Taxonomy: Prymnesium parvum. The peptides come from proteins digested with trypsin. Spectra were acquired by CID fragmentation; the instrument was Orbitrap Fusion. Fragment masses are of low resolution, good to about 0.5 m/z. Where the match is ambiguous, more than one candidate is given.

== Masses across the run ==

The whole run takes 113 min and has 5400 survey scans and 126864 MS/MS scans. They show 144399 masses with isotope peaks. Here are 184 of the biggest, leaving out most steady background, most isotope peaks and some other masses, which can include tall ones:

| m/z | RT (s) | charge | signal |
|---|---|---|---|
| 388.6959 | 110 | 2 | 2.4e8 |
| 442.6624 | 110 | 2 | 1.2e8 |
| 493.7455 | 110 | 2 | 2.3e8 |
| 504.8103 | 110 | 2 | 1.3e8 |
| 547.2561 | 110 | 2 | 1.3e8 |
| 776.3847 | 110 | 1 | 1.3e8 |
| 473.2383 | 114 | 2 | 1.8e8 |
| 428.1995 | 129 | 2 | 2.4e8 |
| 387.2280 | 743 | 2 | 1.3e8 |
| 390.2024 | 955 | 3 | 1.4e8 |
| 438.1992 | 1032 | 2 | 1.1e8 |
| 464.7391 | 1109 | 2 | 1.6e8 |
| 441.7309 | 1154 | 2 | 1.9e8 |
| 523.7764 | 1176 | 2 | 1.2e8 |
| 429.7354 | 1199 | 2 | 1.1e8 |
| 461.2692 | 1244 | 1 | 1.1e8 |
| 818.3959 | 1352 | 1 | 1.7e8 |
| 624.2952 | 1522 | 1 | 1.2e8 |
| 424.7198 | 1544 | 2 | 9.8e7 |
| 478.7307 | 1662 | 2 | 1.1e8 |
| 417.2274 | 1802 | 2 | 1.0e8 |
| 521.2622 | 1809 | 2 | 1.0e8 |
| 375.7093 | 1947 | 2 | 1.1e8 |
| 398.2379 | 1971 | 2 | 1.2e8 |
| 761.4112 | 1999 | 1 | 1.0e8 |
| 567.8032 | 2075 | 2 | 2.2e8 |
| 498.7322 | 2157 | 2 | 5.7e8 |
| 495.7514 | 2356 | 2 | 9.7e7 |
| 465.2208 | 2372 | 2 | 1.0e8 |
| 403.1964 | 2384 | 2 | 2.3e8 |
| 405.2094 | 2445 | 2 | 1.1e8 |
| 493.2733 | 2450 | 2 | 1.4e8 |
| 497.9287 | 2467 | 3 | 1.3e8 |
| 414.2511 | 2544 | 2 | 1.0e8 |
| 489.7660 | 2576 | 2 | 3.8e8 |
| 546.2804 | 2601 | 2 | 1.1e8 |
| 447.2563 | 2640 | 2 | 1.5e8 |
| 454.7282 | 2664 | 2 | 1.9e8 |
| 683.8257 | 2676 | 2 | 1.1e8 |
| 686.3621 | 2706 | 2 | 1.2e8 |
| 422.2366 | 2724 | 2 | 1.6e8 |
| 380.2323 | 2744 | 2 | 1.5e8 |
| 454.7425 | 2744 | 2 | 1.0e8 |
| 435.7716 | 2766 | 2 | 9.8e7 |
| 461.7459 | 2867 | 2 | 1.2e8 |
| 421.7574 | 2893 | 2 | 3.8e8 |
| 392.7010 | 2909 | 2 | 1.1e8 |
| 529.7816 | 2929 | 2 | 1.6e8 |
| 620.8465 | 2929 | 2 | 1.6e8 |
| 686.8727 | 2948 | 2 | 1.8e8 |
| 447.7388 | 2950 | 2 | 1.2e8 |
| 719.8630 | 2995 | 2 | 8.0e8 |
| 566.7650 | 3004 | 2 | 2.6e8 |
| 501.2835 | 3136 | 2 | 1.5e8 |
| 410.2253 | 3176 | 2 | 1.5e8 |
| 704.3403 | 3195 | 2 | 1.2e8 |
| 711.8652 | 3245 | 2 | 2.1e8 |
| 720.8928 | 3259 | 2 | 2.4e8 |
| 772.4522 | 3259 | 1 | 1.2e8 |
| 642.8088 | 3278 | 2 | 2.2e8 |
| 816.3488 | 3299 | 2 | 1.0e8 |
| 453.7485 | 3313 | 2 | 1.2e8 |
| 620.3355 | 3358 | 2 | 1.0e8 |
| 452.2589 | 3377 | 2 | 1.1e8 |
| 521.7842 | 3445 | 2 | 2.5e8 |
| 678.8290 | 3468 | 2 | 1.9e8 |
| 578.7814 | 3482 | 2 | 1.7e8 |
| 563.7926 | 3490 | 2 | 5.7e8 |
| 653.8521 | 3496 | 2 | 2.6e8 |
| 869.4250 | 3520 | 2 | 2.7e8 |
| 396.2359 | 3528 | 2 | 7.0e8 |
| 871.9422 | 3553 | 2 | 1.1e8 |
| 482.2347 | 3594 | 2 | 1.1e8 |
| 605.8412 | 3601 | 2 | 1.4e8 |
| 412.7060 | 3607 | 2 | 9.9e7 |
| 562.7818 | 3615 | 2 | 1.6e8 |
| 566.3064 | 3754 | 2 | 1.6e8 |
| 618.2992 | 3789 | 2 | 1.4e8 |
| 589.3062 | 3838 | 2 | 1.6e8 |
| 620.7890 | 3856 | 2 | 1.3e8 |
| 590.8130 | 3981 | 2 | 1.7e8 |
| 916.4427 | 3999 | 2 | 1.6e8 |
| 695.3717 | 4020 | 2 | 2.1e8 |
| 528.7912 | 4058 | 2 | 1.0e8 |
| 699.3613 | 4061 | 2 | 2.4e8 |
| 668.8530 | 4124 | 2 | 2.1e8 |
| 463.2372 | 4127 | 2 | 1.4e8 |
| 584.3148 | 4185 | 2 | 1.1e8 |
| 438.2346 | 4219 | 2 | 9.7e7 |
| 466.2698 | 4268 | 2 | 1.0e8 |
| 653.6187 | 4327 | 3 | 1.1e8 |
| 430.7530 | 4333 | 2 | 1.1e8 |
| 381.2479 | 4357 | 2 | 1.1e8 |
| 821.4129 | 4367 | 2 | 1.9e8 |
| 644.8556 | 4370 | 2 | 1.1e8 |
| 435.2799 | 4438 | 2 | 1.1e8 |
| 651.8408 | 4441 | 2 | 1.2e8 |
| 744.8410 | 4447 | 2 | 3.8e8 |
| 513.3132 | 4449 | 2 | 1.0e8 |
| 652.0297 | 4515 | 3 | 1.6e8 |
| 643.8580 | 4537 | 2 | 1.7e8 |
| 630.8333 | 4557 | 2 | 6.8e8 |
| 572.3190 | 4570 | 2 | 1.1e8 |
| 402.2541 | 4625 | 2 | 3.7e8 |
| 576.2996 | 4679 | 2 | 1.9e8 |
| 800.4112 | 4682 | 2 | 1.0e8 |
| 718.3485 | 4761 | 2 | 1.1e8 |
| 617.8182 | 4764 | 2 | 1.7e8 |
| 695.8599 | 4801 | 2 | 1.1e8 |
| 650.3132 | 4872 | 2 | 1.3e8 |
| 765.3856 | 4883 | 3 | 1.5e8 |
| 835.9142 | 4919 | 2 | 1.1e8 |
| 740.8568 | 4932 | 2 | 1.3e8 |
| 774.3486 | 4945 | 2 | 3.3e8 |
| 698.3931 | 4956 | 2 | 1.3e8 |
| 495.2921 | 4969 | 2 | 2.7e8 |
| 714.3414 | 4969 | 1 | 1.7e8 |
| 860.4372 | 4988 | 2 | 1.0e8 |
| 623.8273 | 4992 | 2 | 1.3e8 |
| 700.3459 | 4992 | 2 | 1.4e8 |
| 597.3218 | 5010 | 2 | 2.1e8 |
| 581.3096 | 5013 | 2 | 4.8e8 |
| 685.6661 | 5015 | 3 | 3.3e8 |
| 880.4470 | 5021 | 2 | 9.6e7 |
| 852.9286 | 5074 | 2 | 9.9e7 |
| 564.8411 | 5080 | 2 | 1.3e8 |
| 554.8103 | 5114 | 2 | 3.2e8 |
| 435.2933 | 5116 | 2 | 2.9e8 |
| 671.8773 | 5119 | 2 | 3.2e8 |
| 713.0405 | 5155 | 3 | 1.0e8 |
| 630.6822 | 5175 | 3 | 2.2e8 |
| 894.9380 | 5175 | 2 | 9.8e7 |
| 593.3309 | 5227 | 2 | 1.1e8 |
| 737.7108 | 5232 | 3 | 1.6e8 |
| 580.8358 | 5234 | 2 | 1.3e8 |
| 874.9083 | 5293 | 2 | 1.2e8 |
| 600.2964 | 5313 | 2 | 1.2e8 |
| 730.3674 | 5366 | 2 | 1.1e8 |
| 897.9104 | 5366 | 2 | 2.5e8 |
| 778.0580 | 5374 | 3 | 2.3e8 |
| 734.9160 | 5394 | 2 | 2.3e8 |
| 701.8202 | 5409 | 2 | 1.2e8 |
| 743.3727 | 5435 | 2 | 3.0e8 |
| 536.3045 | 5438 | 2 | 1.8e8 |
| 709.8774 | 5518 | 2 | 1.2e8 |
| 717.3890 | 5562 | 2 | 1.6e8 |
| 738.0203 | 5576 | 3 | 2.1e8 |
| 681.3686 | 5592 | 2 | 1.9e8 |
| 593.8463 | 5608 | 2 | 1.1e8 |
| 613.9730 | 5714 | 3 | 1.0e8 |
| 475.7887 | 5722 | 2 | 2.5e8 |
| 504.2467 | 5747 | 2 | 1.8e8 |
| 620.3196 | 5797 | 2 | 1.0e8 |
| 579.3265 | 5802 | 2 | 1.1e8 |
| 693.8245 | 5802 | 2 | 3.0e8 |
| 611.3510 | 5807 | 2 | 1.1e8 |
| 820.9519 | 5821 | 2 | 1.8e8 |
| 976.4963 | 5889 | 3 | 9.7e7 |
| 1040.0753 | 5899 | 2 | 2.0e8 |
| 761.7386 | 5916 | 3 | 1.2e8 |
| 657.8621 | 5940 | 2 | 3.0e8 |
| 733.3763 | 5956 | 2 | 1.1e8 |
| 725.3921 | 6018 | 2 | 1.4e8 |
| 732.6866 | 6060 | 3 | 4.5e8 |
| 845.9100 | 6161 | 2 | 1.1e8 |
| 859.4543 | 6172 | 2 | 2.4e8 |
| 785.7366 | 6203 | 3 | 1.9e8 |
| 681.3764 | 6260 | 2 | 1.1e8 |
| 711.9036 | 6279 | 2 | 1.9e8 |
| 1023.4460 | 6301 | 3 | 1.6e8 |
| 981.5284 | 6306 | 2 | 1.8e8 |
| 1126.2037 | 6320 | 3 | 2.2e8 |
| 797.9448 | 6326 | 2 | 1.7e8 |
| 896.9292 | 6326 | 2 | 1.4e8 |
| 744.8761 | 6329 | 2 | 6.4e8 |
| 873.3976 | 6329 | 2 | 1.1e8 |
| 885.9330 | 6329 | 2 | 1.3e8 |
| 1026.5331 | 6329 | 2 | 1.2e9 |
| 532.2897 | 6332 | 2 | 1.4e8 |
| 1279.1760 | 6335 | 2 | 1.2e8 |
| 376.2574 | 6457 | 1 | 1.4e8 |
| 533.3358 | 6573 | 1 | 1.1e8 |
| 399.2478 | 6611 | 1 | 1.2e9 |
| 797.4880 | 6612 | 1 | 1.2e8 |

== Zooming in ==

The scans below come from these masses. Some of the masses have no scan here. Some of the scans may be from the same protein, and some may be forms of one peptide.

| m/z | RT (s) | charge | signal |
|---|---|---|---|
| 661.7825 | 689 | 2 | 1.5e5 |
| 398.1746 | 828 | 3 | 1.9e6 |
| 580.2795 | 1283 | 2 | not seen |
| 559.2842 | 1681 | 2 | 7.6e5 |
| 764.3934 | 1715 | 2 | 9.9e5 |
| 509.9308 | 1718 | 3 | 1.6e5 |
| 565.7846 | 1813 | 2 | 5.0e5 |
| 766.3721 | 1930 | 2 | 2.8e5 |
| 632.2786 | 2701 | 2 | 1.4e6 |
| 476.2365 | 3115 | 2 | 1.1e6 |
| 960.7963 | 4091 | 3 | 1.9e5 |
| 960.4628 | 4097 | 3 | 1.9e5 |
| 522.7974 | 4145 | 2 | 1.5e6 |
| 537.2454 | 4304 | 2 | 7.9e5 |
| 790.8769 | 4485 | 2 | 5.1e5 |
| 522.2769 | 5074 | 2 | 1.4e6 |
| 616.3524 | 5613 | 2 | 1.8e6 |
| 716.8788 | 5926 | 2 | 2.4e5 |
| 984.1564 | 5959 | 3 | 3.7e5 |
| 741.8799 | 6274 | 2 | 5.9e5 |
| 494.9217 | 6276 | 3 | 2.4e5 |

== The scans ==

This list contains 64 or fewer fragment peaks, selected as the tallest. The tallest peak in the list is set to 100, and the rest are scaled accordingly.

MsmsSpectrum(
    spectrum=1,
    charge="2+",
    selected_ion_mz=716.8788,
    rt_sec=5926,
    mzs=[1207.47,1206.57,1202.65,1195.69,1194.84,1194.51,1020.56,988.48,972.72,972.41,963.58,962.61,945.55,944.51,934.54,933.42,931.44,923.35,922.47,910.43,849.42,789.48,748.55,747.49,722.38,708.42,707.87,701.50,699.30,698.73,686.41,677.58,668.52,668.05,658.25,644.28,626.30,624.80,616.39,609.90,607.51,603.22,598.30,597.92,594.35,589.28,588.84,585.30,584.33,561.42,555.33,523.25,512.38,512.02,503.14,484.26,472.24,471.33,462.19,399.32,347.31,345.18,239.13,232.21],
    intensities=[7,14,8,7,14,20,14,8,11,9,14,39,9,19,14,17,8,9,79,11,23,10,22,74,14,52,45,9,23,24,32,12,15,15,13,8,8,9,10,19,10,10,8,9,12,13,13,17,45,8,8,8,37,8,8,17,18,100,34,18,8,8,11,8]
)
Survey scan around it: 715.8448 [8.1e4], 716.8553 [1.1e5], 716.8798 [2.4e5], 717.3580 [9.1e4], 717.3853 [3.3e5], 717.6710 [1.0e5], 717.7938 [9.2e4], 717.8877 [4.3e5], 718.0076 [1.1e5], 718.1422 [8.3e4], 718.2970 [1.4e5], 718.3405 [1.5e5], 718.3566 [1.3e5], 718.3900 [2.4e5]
Rank 1: LIDASWYLPAAGR
Chance of being right: 99%
Fragment assignments: y2 +GR 232.21; y5 +PAA 471.33; y6 +L 584.33; y7 +Y 747.49; y8 +W 933.42; y9 +S 1020.56; y11 +DA 1206.57; b6 686.41; b7 +Y 849.42; b8 +L 962.61; b8-H2O 944.51; prec-H2O(2+) 707.87; y5 13C 472.24; y6 13C 585.30; y7 13C 748.55; b8-H2O 13C 945.55; b8 13C 963.58; y11 13C 1207.47

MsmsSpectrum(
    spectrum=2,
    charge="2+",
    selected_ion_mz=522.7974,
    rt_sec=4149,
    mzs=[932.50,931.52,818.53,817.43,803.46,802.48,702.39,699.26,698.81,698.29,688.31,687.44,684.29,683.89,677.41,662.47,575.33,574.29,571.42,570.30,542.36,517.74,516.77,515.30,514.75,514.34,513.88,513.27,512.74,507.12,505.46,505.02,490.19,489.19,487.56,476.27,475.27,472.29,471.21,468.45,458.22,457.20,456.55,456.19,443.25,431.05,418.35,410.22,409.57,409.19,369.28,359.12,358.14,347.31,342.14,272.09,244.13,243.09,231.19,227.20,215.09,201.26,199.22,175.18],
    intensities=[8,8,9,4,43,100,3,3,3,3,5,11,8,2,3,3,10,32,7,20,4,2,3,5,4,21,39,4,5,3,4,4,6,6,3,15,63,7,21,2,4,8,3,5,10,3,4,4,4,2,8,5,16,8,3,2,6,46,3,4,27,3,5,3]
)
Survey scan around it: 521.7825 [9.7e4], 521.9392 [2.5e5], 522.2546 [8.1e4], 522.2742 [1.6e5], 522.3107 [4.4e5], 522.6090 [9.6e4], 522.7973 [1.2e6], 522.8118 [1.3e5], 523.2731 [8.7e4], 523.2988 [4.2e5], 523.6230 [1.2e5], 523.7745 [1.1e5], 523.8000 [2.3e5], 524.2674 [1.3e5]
Rank 1: IEDLVGASLK
Chance of being right: 99%
Fragment assignments: y3 +SLK 347.31; y4 +A 418.35; y5 +G 475.27; y6 +V 574.29; y7 +L 687.44; y8 +D 802.48; y9 +E 931.52; b2 +IE 243.09; b3 +D 358.14; b4 +L 471.21; b5 +V 570.30; b7 +GA 698.29; a2 215.09; a4 443.25; y9-H2O(2+) or y5-H2O 457.20; prec-H2O(2+) 513.88; b3 13C 359.12; b4 13C 472.29; y5 13C 476.27; b5 13C 571.42; y6 13C 575.33; y7 13C 688.31; y8 13C 803.46

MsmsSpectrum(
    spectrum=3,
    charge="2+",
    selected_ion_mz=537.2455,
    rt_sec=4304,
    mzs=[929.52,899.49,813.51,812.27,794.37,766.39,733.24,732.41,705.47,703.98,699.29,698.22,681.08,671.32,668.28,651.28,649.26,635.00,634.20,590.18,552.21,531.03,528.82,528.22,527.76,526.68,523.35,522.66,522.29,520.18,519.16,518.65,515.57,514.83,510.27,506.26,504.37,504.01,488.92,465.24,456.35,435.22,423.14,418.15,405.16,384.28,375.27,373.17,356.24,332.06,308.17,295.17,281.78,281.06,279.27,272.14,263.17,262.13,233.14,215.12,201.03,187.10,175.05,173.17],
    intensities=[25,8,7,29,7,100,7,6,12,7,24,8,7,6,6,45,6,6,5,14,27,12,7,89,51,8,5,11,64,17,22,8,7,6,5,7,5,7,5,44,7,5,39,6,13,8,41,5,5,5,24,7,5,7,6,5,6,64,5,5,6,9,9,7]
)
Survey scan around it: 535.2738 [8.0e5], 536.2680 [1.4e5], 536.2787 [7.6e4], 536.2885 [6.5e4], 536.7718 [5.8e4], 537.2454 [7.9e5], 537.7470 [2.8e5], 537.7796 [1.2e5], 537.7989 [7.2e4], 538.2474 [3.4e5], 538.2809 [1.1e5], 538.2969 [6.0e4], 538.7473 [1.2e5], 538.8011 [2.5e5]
Rank 1: SGYDEFLSR
Chance of being right: 99%
Fragment assignments: y1 +R 175.05; y2 +S 262.13; y3 +L 375.27; y4 +F 522.29; y5 +E 651.28; y6 +D 766.39; y7 +Y 929.52; y7(2+) 465.24; b3 +SGY 308.17; b4 +D 423.14; b5 +E 552.21; b6 +F 699.29; b7 +L 812.27; b8 +S 899.49; y4-H2O 504.37; b4-H2O 405.16; b7-H2O 794.37; a6 671.32; prec-H2O(2+) 528.22

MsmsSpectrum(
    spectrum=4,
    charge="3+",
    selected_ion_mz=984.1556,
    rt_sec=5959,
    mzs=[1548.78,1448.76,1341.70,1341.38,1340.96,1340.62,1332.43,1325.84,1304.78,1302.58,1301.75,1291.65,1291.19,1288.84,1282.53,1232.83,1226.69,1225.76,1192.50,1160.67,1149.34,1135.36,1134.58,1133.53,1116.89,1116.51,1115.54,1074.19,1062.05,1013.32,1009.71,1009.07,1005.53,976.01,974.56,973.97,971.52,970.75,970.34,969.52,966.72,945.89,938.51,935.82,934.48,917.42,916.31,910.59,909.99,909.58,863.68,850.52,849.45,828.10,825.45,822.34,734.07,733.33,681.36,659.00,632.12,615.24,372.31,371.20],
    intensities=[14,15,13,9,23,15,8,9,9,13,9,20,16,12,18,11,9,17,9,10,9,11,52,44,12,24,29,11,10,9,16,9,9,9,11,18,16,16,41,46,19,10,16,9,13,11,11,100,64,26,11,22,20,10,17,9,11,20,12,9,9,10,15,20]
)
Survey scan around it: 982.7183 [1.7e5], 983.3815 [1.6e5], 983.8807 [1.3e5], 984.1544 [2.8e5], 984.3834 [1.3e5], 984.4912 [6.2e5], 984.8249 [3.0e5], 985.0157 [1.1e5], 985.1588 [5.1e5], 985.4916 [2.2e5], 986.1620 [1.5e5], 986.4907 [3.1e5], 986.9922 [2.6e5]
Rank 1: FVDATVTAEAGAPAGPGNVAGQPDTWVVPR
Chance of being right: 90%
Fragment assignments: y3 +VPR 371.20; y8 969.52; y11 +AGQ 1225.76; y16(2+) 825.45; y18(2+) +PA 909.58; y20(2+) +GA 973.97; y21(2+) +A 1009.07; b9 934.48; b10 +A 1005.53; b12 +GA 1133.53; b14 +PA 1301.75; b19(2+) 863.68; b6-H2O 615.24; b12-H2O 1115.54; b28(2+) or b15-H2O 1340.62; b12-H2O 13C 1116.51; y11 13C 1226.69

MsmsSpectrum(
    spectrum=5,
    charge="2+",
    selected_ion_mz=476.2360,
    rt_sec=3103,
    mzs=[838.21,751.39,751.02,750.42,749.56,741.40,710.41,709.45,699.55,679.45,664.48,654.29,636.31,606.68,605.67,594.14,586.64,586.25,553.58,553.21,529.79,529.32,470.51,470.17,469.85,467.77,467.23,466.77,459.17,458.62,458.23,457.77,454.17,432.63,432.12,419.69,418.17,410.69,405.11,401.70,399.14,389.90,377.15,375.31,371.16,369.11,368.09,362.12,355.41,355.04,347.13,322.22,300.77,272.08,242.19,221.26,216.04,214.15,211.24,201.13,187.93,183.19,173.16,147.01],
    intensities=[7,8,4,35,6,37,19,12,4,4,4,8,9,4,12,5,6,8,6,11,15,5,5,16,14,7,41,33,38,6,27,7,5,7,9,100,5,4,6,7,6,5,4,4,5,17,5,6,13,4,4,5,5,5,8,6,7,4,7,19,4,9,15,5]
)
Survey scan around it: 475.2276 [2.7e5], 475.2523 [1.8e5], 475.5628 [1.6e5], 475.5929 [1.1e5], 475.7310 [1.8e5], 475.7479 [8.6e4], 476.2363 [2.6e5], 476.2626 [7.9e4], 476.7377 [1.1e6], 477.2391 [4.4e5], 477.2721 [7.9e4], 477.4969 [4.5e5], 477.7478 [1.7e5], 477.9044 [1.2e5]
Rank 1: LPSTAC(+57.02)FR
Chance of being right: 85%
Next best: something else 15%
Fragment assignments: y2 +FR 322.22; y4 +AC(+57.02) 553.21; y5 +T 654.29; y6 +S 741.40; y7 +P 838.21; y7(2+) 419.69; b2 +LP 211.24; b4 +ST 399.14; b5 +A 470.17; y5-H2O 636.31; a2 183.19; prec-H2O(2+) 467.23

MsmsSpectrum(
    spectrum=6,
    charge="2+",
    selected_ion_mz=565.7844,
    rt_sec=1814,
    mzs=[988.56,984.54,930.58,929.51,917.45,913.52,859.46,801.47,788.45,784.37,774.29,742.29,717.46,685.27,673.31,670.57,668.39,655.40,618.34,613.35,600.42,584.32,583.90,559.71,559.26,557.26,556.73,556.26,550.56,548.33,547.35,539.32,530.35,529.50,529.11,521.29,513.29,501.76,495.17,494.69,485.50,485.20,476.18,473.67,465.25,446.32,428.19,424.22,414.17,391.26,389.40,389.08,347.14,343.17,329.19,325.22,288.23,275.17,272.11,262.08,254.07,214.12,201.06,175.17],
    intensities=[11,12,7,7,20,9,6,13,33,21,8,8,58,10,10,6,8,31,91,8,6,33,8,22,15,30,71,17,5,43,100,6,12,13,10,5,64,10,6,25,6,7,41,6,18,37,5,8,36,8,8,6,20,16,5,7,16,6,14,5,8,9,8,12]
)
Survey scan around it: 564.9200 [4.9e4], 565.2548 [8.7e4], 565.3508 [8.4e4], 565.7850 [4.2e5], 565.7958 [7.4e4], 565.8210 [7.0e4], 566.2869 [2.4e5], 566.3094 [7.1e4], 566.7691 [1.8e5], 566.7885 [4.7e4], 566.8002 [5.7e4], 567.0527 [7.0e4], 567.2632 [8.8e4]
Rank 1: AAAEAVAAEEAK
Chance of being right: 99%
Fragment assignments: y3 +EAK 347.14; y4 +E 476.18; y5 +A 547.35; y6 +A 618.34; y7 +V 717.46; y8 +A 788.45; y9 +E 917.45; y10 +A 988.56; y10(2+) 494.69; b3 +AAA 214.12; b4 +E 343.17; b5 +A 414.17; b6 +V 513.29; b7 +A 584.32; b8 +A 655.40; b9 +E 784.37; b10 +E 913.52; b11 +A 984.54; y2-NH3 201.06; y3-H2O 329.19; y6-H2O 600.42; y11-H2O(2+) 521.29; b4-H2O 325.22; prec-H2O(2+) 556.73; y5 13C 548.33

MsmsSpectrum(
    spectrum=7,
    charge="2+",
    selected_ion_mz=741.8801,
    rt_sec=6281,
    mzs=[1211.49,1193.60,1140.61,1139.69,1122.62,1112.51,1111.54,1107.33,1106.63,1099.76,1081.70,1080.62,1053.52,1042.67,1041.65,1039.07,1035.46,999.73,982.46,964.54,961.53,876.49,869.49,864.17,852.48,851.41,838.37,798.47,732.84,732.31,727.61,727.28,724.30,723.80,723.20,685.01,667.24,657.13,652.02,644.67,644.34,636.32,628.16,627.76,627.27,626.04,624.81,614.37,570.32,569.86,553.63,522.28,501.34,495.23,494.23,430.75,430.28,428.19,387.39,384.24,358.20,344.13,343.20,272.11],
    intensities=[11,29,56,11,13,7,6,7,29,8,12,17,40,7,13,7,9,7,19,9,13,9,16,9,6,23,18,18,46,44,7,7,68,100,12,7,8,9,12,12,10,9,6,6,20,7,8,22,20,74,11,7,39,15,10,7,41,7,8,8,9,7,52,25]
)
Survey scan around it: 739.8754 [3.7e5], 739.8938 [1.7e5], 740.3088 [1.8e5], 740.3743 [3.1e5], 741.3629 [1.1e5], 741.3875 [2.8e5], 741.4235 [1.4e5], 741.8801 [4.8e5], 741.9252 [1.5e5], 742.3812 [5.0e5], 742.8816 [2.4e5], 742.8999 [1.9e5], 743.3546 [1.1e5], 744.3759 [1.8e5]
Rank 1: SFTDAYALLASAPR
Chance of being right: 99%
Fragment assignments: y2 +PR 272.11; y3 +A 343.20; y4 +S 430.28; y5 +A 501.34; y6 +L 614.37; y8 +AL 798.47; y9 +Y 961.53; y12(2+) +TDA 624.81; b5 522.28; b8 +YAL 869.49; b9 +L 982.46; b10 +A 1053.52; b11 +S 1140.61; b12 +A 1211.49; b6-H2O 667.24; b8-H2O 851.41; b9-H2O 964.54; b10-H2O 1035.46; b11-H2O 1122.62; b12-H2O 1193.60; a5 494.23; a11 1112.51; prec-H2O(2+) 732.84; b8-H2O 13C 852.48

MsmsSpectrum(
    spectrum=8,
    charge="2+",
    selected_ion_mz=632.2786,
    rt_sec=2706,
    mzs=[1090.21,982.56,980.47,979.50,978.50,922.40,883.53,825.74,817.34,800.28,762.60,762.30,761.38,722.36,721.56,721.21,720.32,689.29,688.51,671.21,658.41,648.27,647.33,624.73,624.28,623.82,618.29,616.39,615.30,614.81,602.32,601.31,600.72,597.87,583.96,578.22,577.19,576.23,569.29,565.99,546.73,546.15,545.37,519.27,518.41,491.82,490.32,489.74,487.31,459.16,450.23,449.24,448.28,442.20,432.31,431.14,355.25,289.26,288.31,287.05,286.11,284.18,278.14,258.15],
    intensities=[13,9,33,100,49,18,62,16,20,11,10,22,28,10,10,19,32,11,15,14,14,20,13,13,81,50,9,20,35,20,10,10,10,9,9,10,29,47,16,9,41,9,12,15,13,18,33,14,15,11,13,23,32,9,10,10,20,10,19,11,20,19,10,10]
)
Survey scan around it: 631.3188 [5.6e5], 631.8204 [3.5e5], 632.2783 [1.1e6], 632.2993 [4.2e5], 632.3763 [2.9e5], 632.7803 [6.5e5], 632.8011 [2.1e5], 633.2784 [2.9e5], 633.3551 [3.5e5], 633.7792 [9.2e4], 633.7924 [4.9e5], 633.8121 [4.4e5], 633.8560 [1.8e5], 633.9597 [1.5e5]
Rank 1: DGIGC(+57.02)NAQC(+57.02)LR
Chance of being right: 99%
Fragment assignments: y2 +LR 288.31; y3 +C(+57.02) 448.28; y4 +Q 576.23; y5 +A 647.33; y6 +N 761.38; y8 +GC(+57.02) 978.50; y8(2+) 489.74; y9(2+) +I 546.73; b3 +DGI 286.11; a3 258.15

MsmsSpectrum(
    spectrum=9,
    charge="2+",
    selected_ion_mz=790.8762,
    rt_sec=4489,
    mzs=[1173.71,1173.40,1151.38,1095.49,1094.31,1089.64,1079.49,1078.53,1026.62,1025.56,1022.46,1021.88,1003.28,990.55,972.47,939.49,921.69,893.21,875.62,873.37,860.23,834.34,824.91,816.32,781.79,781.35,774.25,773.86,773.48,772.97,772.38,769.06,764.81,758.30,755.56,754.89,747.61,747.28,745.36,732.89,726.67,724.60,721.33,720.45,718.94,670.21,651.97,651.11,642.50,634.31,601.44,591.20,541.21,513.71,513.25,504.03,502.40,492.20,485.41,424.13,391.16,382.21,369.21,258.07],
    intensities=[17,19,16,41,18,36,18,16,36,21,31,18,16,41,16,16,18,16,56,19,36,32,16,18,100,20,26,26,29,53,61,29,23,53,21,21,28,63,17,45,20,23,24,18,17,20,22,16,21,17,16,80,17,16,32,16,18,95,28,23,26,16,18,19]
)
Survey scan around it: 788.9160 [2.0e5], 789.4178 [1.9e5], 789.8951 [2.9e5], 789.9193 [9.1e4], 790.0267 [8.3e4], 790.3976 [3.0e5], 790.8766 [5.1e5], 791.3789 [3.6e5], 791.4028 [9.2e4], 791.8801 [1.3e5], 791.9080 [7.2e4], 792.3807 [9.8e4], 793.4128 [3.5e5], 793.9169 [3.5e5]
Rank 1: GASVDEFQGVVTSER
Chance of being right: 99%
Fragment assignments: y3 +SER 391.16; y4 +T 492.20; y5 +V 591.20; y7 +GV 747.28; y8 +Q 875.62; y9 +F 1022.46; y10 +E 1151.38; b8 834.34; b10 +GV 990.55; b11 +V 1089.64; b6-H2O 541.21; b8-H2O 816.32; b9-H2O 873.37; b10-H2O 972.47; prec-H2O(2+) 781.79

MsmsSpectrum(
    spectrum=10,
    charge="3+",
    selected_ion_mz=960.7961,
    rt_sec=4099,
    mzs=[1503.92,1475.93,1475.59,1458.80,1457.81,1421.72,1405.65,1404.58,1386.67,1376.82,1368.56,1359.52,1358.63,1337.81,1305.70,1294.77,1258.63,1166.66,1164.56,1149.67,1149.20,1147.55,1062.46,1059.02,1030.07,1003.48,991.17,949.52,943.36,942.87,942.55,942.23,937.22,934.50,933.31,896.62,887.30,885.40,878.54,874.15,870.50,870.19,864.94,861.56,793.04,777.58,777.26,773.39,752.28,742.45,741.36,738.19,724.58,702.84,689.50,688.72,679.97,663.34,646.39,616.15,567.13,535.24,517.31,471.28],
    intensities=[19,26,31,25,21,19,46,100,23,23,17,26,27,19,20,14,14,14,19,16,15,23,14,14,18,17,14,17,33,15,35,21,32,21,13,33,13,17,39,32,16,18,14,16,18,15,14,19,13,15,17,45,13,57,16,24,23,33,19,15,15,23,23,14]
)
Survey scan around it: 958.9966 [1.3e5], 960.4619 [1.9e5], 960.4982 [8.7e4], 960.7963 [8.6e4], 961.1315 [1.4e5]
Rank 1: AAATSGTAAATSTAATAVPSAEAATNGASTAEK picked at isotope +1
Chance of being right: 90%
Fragment assignments: y5 535.24; y7 +GA 663.34; y8 +N 777.58; y9 +T 878.54; y10 +A 949.52; y12 +EA 1149.67; y15 +PSA 1404.58; y15(2+) 702.84; y16 +V 1503.92; y16(2+) 752.28; y19(2+) +ATA 874.15; b10 773.39; b13 +TST 1062.46; b16 +AAT 1305.70; b17 +A 1376.82; b17(2+) 688.72; b18 +V 1475.59; b18(2+) 738.19; y5-H2O 517.31; y7-NH3 646.39; y15-H2O 1386.67; b17-H2O(2+) 679.97; y22(2+) or y11-NH3 1003.48; y15 13C 1405.65

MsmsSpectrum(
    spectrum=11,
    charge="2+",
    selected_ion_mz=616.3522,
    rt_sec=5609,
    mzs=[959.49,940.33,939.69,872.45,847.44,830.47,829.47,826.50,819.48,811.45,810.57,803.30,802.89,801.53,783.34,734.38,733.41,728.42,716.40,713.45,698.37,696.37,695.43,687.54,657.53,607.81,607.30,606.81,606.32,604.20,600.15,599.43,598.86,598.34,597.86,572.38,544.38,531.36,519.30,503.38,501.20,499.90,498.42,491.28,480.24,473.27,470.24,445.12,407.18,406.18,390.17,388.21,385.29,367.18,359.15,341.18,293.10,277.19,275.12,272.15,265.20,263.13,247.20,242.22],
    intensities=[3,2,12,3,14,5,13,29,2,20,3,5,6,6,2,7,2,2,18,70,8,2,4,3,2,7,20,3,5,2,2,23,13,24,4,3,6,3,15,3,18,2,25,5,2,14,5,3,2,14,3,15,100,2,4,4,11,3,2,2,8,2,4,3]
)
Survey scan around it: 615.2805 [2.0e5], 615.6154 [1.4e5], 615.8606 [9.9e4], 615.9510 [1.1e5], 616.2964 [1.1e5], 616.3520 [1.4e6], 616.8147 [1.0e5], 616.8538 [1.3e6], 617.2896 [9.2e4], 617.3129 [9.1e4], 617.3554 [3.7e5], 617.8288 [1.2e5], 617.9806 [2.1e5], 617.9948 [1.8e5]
Rank 1: EYLINTLPLR
Chance of being right: 99%
Fragment assignments: y3 +PLR 385.29; y4 +L 498.42; y5 +T 599.43; y6 +N 713.45; y7 +I 826.50; y8 +L 939.69; b2 +EY 293.10; b3 +L 406.18; b4 +I 519.30; b6 +NT 734.38; b7 +L 847.44; y6-H2O 695.43; b2-H2O 275.12; b3-H2O 388.21; b4-H2O 501.20; b6-H2O 716.40; b7-H2O 829.47; a2 265.20; a4 491.28; a7 819.48; prec-H2O(2+) 607.30; b3 13C 407.18

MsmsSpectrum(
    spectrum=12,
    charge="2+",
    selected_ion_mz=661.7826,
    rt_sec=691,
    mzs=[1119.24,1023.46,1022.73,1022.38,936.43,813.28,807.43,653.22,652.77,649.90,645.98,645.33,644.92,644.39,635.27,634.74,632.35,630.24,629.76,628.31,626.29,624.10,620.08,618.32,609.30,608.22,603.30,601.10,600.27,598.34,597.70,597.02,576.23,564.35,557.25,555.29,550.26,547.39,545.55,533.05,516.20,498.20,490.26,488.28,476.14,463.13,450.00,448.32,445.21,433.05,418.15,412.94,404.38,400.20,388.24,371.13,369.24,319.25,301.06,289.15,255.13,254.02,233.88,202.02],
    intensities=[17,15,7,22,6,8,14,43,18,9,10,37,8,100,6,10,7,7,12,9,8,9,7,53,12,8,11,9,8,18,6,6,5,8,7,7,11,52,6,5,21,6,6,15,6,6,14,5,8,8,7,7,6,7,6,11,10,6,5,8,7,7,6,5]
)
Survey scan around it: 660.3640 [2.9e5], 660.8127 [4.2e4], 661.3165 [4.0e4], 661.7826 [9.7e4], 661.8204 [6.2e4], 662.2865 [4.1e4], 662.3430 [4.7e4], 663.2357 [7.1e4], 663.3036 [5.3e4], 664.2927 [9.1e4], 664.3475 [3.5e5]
Rank 1: SGGVSQEQC(+57.02)ADGK
Chance of being right: 99%
Fragment assignments: y3 +DGK 319.25; y5 +C(+57.02)A 550.26; y7 +EQ 807.43; y9 +SQ 1022.38; y12(2+) +GGV 618.32; b3 +SGG 202.02; b5 +VS 388.24; b6 +Q 516.20; y12-H2O(2+) 609.30; b5-NH3 371.13; b6-H2O 498.20; b7-NH3 628.31; a6 488.28; prec-H2O(2+) 652.77

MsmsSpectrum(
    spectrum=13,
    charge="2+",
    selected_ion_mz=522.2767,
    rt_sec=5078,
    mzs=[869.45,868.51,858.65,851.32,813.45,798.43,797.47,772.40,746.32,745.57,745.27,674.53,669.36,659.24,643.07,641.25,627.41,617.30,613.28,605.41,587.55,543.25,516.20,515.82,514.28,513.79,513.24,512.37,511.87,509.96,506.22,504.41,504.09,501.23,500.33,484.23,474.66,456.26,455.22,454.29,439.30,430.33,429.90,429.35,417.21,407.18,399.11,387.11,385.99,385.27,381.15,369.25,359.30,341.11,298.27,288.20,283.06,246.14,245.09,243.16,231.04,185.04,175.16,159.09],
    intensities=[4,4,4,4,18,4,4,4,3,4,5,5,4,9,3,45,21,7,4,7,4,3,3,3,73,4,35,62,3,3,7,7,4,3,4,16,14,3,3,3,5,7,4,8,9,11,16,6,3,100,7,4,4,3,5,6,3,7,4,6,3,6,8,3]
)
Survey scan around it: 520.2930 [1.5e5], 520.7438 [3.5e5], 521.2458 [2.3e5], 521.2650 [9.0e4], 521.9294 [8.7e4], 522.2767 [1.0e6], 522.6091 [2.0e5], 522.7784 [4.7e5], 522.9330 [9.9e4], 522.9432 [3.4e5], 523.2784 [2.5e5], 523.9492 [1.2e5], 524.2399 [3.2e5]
Rank 1: ETWLEPLR
Chance of being right: 99%
Fragment assignments: y1 +R 175.16; y2 +L 288.20; y3 +P 385.27; y4 +E 514.28; y5 +L 627.41; y6 +W 813.45; y6(2+) 407.18; b2 +ET 231.04; b3 +W 417.21; b5 +LE 659.24; b3-H2O 399.11; b5-H2O 641.25; immonium W 159.09

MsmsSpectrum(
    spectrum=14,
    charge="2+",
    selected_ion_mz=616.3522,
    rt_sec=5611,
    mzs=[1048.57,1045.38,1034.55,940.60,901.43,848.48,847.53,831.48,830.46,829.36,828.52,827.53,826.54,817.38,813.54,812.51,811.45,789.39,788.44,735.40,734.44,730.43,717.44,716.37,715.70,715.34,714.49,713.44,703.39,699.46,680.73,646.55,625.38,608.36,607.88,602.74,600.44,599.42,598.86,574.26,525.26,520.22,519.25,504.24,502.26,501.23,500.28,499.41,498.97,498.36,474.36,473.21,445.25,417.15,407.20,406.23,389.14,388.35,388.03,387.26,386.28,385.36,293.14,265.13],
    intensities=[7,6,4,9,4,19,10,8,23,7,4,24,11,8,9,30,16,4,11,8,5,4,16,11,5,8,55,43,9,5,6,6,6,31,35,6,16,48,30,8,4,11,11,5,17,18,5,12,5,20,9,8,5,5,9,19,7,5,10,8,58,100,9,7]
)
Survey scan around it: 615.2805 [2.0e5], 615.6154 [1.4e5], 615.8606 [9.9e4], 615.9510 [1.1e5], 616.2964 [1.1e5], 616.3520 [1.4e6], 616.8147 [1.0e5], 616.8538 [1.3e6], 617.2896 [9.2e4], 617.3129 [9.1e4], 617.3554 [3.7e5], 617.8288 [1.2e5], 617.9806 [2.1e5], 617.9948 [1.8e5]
Same precursor as scan 11 and at about the same time. Recurring here: scan 11's b4, b6, b7, y3, y4, y5, y6 and y7.
Rank 1: EYLINTLPLR
Chance of being right: 99%
Fragment assignments: y3 +PLR 385.36; y4 +L 498.36; y5 +T 599.42; y6 +N 713.44; y7 +I 826.54; b2 +EY 293.14; b3 +L 406.23; b4 +I 519.25; b6 +NT 734.44; b7 +L 847.53; b4-H2O 501.23; b6-H2O 716.37; b6-NH3 717.44; b7-NH3 830.46; a2 265.13; y5 13C 600.44; b7-NH3 13C 831.48

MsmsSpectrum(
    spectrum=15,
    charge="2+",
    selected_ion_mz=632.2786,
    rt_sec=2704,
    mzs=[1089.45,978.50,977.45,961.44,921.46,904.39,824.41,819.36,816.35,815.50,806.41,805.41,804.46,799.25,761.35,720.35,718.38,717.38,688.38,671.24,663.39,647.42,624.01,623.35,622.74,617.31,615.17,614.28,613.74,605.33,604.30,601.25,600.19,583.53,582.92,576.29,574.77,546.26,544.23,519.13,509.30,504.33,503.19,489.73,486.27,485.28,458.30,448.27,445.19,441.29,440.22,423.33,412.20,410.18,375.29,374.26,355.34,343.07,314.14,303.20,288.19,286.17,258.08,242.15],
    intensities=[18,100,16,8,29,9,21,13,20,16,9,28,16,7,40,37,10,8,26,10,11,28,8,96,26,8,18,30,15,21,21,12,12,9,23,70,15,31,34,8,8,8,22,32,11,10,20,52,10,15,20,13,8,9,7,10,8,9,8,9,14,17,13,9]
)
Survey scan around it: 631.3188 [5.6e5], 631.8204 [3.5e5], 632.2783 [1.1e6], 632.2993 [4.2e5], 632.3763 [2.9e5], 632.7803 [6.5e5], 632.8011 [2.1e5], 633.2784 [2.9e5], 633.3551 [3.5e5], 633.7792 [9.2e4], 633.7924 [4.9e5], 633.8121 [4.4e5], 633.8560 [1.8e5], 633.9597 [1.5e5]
The same precursor as scan 8 and at about the same time. The peaks in common include scan 8's y2, y3, y4, y5, y6, y8, y8(2+) and y9(2+).
Rank 1: DGIGC(+57.02)NAQC(+57.02)LR
Chance of being right: 99%
Fragment assignments: y2 +LR 288.19; y3 +C(+57.02) 448.27; y4 +Q 576.29; y5 +A 647.42; y6 +N 761.35; y7 +C(+57.02) 921.46; y8 +G 978.50; y8(2+) 489.73; y9(2+) +I 546.26; y10(2+) +G 574.77; b3 +DGI 286.17; b4 +G 343.07; b5 +C(+57.02) 503.19; b6 +N 617.31; b7 +A 688.38; b8 +Q 816.35; b10 +C(+57.02)L 1089.45; y7-NH3 904.39; y8-NH3 961.44; b5-H2O 485.28; b6-NH3 600.19; b7-NH3 671.24; b8-NH3 799.25; a3 258.08; prec-H2O(2+) 623.35; prec-NH3(2+) 624.01; b5 13C 504.33

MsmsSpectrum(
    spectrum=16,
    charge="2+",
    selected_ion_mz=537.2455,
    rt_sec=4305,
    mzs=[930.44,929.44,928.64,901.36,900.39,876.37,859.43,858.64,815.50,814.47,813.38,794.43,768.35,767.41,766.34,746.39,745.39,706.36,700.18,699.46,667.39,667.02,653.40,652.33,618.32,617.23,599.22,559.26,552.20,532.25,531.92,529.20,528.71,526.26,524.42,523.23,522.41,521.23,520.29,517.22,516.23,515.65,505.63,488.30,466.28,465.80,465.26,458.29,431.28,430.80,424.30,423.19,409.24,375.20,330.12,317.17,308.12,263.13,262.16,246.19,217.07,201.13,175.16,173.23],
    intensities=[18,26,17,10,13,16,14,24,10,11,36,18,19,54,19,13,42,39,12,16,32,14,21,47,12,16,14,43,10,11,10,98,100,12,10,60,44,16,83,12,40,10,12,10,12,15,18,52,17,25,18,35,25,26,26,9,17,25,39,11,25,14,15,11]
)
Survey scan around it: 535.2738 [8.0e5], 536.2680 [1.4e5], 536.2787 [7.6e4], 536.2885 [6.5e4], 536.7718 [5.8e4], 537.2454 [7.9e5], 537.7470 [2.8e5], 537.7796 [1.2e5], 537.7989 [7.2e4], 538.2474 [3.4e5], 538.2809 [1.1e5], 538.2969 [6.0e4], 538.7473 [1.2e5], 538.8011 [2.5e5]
Same precursor as scan 3 and at about the same time. Shared peaks include that scan's b5, y1, y2, y3, y4, y6, y7 and y7(2+).
Rank 1: SGYDEFLSR
Chance of being right: 99%
Fragment assignments: y1 +R 175.16; y2 +S 262.16; y3 +L 375.20; y4 +F 522.41; y6 +DE 766.34; y7 +Y 929.44; y7(2+) 465.26; b3 +SGY 308.12; b4 +D 423.19; b5 +E 552.20; b7-H2O 794.43; prec-H2O(2+) 528.71; prec-NH3(2+) 529.20; y7 13C 930.44

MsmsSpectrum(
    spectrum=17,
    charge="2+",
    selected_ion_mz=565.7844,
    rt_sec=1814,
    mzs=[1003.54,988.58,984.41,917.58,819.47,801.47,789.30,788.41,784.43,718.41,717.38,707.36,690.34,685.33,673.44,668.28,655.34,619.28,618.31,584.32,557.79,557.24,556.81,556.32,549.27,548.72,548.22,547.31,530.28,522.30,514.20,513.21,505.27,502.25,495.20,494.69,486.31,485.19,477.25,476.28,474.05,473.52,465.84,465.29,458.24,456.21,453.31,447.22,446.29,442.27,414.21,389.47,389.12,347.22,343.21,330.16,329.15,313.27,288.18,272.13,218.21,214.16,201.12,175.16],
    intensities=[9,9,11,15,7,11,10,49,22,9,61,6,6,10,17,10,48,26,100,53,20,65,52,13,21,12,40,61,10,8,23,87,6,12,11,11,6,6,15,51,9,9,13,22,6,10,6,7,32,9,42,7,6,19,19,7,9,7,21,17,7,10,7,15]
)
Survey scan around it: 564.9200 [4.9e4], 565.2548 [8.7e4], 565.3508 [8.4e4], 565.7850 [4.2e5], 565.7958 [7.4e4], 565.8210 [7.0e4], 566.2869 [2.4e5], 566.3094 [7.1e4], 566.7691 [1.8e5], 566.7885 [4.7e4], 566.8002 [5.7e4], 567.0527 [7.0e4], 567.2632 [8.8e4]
The same precursor as scan 6 and at about the same time. Shared peaks include that scan's y4, y5, y6, y7, y8, y9, y10 and y10(2+).
Rank 1: AAAEAVAAEEAK
Chance of being right: 99%
Fragment assignments: y2 +AK 218.21; y3 +E 347.22; y4 +E 476.28; y5 +A 547.31; y6 +A 618.31; y7 +V 717.38; y8 +A 788.41; y9 +E 917.58; y10 +A 988.58; y10(2+) 494.69; b3 +AAA 214.16; b4 +E 343.21; b5 +A 414.21; b6 +V 513.21; b7 +A 584.32; b8 +A 655.34; b9 +E 784.43; b11 +EA 984.41; y2-NH3 201.12; y3-H2O 329.15; y4-H2O 458.24; a6 485.19; y5-NH3 or y11(2+) 530.28; prec-H2O(2+) 557.24; y4 13C 477.25; b6 13C 514.20; y6 13C 619.28; y7 13C 718.41; y8 13C 789.30

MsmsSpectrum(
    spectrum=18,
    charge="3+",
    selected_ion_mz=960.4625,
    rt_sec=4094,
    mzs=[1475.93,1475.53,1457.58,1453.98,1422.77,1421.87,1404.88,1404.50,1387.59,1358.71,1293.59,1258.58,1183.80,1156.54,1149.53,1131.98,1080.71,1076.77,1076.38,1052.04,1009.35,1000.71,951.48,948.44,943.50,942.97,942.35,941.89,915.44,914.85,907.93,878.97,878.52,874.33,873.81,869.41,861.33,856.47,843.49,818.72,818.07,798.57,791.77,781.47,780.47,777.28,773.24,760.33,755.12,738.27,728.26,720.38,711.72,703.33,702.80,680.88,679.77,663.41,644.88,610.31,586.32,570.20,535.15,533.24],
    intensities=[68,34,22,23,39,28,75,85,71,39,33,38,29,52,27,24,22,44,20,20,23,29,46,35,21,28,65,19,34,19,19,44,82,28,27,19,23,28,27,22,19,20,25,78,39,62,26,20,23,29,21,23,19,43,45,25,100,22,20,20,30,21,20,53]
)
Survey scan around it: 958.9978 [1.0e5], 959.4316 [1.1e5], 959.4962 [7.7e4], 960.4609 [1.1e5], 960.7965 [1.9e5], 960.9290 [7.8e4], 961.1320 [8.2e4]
Rank 1: AAATSGTAAATSTAATAVPSAEAATNGASTAEK
Chance of being right: 90%
Fragment assignments: y5 535.15; y7 +GA 663.41; y8 +N 777.28; y9 +T 878.52; y12 +EAA 1149.53; b18 1475.93; b25(2+) 1052.04; y24-H2O(2+) 1080.71; b11-H2O 856.47; y19(2+) or b11 874.33; y15 or y32(2+) 1404.50

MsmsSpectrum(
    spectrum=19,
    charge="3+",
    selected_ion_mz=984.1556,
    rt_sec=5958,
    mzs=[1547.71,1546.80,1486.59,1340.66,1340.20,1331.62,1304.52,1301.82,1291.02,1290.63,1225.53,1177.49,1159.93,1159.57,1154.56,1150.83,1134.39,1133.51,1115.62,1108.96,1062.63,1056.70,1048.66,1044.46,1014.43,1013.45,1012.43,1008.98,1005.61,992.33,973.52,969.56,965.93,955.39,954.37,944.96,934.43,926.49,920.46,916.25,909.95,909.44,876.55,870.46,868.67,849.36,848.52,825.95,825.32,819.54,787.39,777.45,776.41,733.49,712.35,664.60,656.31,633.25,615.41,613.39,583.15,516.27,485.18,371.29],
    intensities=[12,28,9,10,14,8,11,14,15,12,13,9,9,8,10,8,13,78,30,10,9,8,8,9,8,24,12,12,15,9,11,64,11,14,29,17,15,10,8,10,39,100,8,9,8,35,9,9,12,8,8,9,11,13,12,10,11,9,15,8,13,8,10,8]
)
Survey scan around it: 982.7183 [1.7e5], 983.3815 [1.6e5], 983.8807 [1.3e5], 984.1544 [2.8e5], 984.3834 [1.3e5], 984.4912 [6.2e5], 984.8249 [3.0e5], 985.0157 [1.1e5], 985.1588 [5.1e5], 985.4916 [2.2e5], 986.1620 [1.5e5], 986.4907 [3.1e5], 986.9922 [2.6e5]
Same precursor as scan 4 and at about the same time. The peaks in common include that scan's b14, y3, y8, y11, y16(2+), y18(2+), y20(2+) and y21(2+).
Rank 1: FVDATVTAEAGAPAGPGNVAGQPDTWVVPR
Chance of being right: 90%
Fragment assignments: y3 +VPR 371.29; y5 +WV 656.31; y8 +PDT 969.56; y10 +GQ 1154.56; y11 +A 1225.53; y11(2+) 613.39; y16(2+) 825.32; y18(2+) +PA 909.44; y19(2+) +A 944.96; y20(2+) +G 973.52; y21(2+) +A 1008.98; y23(2+) +AE 1108.96; y24(2+) +T 1159.93; b6 633.25; b9 +TAE 934.43; b10 +A 1005.61; b11 +G 1062.63; b12 +A 1133.51; b14 +PA 1301.82; b27(2+) 1291.02; b28(2+) +V 1340.20; b5-H2O 516.27; b6-H2O 615.41; b8-H2O 787.39; b11-H2O 1044.46; b12-H2O 1115.62; b12 13C 1134.39

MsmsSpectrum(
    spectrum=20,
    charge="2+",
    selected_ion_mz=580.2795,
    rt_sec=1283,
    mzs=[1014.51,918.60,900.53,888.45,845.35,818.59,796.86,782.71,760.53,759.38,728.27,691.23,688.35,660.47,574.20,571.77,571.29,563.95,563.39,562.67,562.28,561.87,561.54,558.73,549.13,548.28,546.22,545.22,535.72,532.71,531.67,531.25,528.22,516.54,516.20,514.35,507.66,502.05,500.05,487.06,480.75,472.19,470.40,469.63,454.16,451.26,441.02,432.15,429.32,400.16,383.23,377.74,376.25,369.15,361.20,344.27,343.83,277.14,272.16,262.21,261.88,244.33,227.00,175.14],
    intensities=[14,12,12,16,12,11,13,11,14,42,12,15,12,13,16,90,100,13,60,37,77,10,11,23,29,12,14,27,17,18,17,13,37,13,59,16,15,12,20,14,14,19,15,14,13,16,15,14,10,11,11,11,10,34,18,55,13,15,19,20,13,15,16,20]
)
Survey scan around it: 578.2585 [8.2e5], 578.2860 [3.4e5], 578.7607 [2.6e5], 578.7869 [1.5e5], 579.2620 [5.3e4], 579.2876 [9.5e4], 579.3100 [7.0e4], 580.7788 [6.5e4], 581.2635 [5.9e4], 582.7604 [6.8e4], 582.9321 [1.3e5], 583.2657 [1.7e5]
Rank 1: EAAEANAAAVDK
Chance of being right: 99%
Fragment assignments: y2 +DK 262.21; y3 +V 361.20; y4 +A 432.15; y6 +AA 574.20; y7 +N 688.35; y8 +A 759.38; y9 +E 888.45; y11(2+) +AA 516.20; b3 +EAA 272.16; b5 +EA 472.19; b8 +NAA 728.27; b4-H2O 383.23; b5-H2O 454.16; prec-H2O(2+) 571.29; y8 13C 760.53

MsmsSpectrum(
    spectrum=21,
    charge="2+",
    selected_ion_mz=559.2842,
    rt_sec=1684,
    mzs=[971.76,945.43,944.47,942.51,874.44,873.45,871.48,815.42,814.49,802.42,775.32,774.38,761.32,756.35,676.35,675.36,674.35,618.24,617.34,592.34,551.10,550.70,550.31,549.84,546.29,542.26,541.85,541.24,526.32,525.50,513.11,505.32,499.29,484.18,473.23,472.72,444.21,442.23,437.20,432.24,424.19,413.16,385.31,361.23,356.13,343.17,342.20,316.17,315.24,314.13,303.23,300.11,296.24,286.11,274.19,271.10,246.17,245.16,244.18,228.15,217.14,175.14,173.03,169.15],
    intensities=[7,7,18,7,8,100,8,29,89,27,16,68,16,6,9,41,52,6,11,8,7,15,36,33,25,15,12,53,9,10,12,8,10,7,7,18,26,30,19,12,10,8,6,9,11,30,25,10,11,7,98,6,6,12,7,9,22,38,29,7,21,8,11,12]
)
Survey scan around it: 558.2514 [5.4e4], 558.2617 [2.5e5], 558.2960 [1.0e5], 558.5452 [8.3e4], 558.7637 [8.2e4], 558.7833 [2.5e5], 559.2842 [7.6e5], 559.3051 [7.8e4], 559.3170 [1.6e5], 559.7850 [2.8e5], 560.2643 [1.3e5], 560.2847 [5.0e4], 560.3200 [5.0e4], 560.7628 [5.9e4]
Rank 1: TAAVVNEADAR picked at isotope +1
Chance of being right: 99%
Fragment assignments: y1 +R 175.14; y2 +A 246.17; y3 +D 361.23; y4 +A 432.24; y7 +VNE 774.38; y8 +V 873.45; y8(2+) 437.20; y9 +A 944.47; y9(2+) 472.72; b2 +TA 173.03; b3 +A 244.18; b4 +V 343.17; b5 +V 442.23; b9 871.48; b10 +A 942.51; y2-H2O 228.15; b5-H2O 424.19; a4 315.24; prec-H2O(2+) 549.84; y7 13C 775.32; y8 13C 874.44; y9 13C 945.43

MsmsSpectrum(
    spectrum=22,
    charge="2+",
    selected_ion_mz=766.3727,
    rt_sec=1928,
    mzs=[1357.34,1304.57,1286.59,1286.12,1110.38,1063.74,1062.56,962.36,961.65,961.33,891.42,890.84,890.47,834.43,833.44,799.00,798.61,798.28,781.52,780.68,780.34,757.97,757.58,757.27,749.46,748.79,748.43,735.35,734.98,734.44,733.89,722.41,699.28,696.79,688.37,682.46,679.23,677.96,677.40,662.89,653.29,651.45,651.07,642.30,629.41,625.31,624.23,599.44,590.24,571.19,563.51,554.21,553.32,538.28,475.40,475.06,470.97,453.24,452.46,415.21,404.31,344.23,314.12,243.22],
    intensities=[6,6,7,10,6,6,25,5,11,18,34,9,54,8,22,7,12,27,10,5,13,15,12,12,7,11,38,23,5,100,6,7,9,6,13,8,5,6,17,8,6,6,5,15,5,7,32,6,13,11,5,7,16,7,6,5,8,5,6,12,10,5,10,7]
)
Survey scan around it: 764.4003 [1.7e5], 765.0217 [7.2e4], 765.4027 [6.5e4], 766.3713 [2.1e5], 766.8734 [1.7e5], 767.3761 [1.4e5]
Rank 1: GVAGGQTAGVGSDASAAR
Chance of being right: 99%
Fragment assignments: y4 404.31; y5 +A 475.40; y6 +D 590.24; y7 +S 677.40; y8 +G 734.44; y9 +V 833.44; y10 +G 890.47; y11 +A 961.33; y12 +T 1062.56; y15 +GGQ 1304.57; y16(2+) +A 688.37; b7 571.19; b8 +A 642.30; b9 +G 699.28; b10 +V 798.28; b7-H2O 553.32; b9-NH3 682.46; b10-H2O 780.34; a5 314.12; y14(2+) or b8-H2O 624.23; prec-H2O(2+) 757.27; y9 13C 834.43; y12 13C 1063.74

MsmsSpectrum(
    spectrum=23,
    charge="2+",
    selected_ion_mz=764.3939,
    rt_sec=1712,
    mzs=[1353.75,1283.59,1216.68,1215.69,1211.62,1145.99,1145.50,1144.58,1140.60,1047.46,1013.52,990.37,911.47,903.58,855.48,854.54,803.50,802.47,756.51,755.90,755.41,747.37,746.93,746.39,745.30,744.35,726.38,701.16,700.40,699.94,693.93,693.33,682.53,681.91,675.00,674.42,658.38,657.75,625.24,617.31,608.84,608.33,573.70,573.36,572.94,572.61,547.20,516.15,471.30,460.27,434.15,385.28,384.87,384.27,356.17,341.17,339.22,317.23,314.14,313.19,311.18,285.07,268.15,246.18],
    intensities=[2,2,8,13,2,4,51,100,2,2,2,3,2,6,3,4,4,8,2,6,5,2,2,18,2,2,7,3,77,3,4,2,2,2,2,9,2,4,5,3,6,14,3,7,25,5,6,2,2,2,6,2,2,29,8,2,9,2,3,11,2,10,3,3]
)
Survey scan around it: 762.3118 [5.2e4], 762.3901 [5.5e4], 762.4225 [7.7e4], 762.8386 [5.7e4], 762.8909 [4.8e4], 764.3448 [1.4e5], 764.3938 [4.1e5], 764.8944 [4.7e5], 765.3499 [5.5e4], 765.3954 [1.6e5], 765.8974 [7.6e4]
Rank 1: AAAVAPGSTGAGTQAAAR
Chance of being right: 99%
Fragment assignments: y2 +AR 246.18; y3 +A 317.23; y6 +TQA 617.31; y7 +G 674.42; y9 +GA 802.47; y10 +T 903.58; y13 +PGS 1144.58; y13(2+) 572.94; y14 +A 1215.69; y16(2+) +AV 693.33; b4 313.19; b5 +A 384.27; b8 +PGS 625.24; b9 +T 726.38; b11 +GA 854.54; b12 +G 911.47; b14 +TQ 1140.60; b15 +A 1211.62; b17 +AA 1353.75; a5 356.17; y14(2+) or b8-NH3 608.33; y9 13C 803.50; b11 13C 855.48; y13 13C 1145.50; y14 13C 1216.68

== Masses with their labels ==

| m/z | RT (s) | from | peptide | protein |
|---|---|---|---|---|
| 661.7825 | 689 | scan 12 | SGGVSQEQC(+57.02)ADGK | Sulfotransferase domain-containing protein (A0AB34IUD0) |
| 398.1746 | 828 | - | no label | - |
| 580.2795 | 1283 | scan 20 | EAAEANAAAVDK | Methyl-accepting transducer domain-containing protein (A0AB34JGK6) |
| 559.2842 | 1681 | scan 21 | TAAVVNEADAR picked at isotope +1 | Methyl-accepting transducer domain-containing protein (A0AB34JGK6) |
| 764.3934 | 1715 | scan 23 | AAAVAPGSTGAGTQAAAR | Regulator of microtubule dynamics protein 1 (A0AB34J655) |
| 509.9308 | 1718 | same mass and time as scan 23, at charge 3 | AAAVAPGSTGAGTQAAAR | Regulator of microtubule dynamics protein 1 (A0AB34J655) |
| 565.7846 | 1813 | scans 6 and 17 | AAAEAVAAEEAK | Methyl-accepting transducer domain-containing protein (A0AB34JGK6) |
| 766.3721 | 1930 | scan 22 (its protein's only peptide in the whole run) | GVAGGQTAGVGSDASAAR | Chromo domain-containing protein (A0AB34J3N3) (rests on one peptide) |
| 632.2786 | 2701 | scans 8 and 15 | DGIGC(+57.02)NAQC(+57.02)LR | Sulfotransferase domain-containing protein (A0AB34IUD0) |
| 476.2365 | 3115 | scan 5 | LPSTAC(+57.02)FR | Sulfotransferase domain-containing protein (A0AB34IUD0) |
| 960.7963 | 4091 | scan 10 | AAATSGTAAATSTAATAVPSAEAATNGASTAEK picked at isotope +1 | Methyl-accepting transducer domain-containing protein (A0AB34JGK6) |
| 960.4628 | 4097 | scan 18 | AAATSGTAAATSTAATAVPSAEAATNGASTAEK | Methyl-accepting transducer domain-containing protein (A0AB34JGK6) |
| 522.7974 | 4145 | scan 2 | IEDLVGASLK | Sulfotransferase domain-containing protein (A0AB34IUD0) |
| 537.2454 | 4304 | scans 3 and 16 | SGYDEFLSR | Rhodanese domain-containing protein (A0AB34JQ35) |
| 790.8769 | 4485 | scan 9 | GASVDEFQGVVTSER | Methyl-accepting transducer domain-containing protein (A0AB34JGK6) |
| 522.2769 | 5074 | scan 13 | ETWLEPLR | Sulfotransferase domain-containing protein (A0AB34IUD0) |
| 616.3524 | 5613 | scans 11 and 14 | EYLINTLPLR | Sulfotransferase domain-containing protein (A0AB34IUD0) |
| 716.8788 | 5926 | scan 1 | LIDASWYLPAAGR | Rhodanese domain-containing protein (A0AB34JQ35) |
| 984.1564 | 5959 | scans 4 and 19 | FVDATVTAEAGAPAGPGNVAGQPDTWVVPR | Sulfotransferase domain-containing protein (A0AB34IUD0) |
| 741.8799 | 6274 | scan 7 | SFTDAYALLASAPR | Regulator of microtubule dynamics protein 1 (A0AB34J655) |
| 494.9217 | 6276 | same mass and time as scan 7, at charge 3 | SFTDAYALLASAPR | Regulator of microtubule dynamics protein 1 (A0AB34J655) |

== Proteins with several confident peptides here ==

- Scans 1, 3 and 16: 2 peptides of Rhodanese domain-containing protein (AB1Y20_018486, A0AB34JQ35). These scans cover residues 24-45 of its 288 residues.
- Scans 2, 4, 5, 8, 11, 12, 13, 14, 15 and 19: 7 peptides of Sulfotransferase domain-containing protein (AB1Y20_008806, A0AB34IUD0). These scans cover residues 27-39, 554-563, 578-607, 779-789, 1389-1396, 1601-1608 and 1640-1649 of its 1787 residues.
- Scans 6, 9, 10, 17, 18, 20 and 21: 5 peptides of Methyl-accepting transducer domain-containing protein (AB1Y20_023553, A0AB34JGK6). These scans cover residues 293-307, 662-694, 857-868, 1004-1015 and 1034-1044 of its 1163 residues.
- Scans 7 and 23: 2 peptides of Regulator of microtubule dynamics protein 1 (AB1Y20_005479, A0AB34J655). These scans cover residues 73-90 and 231-244 of its 443 residues.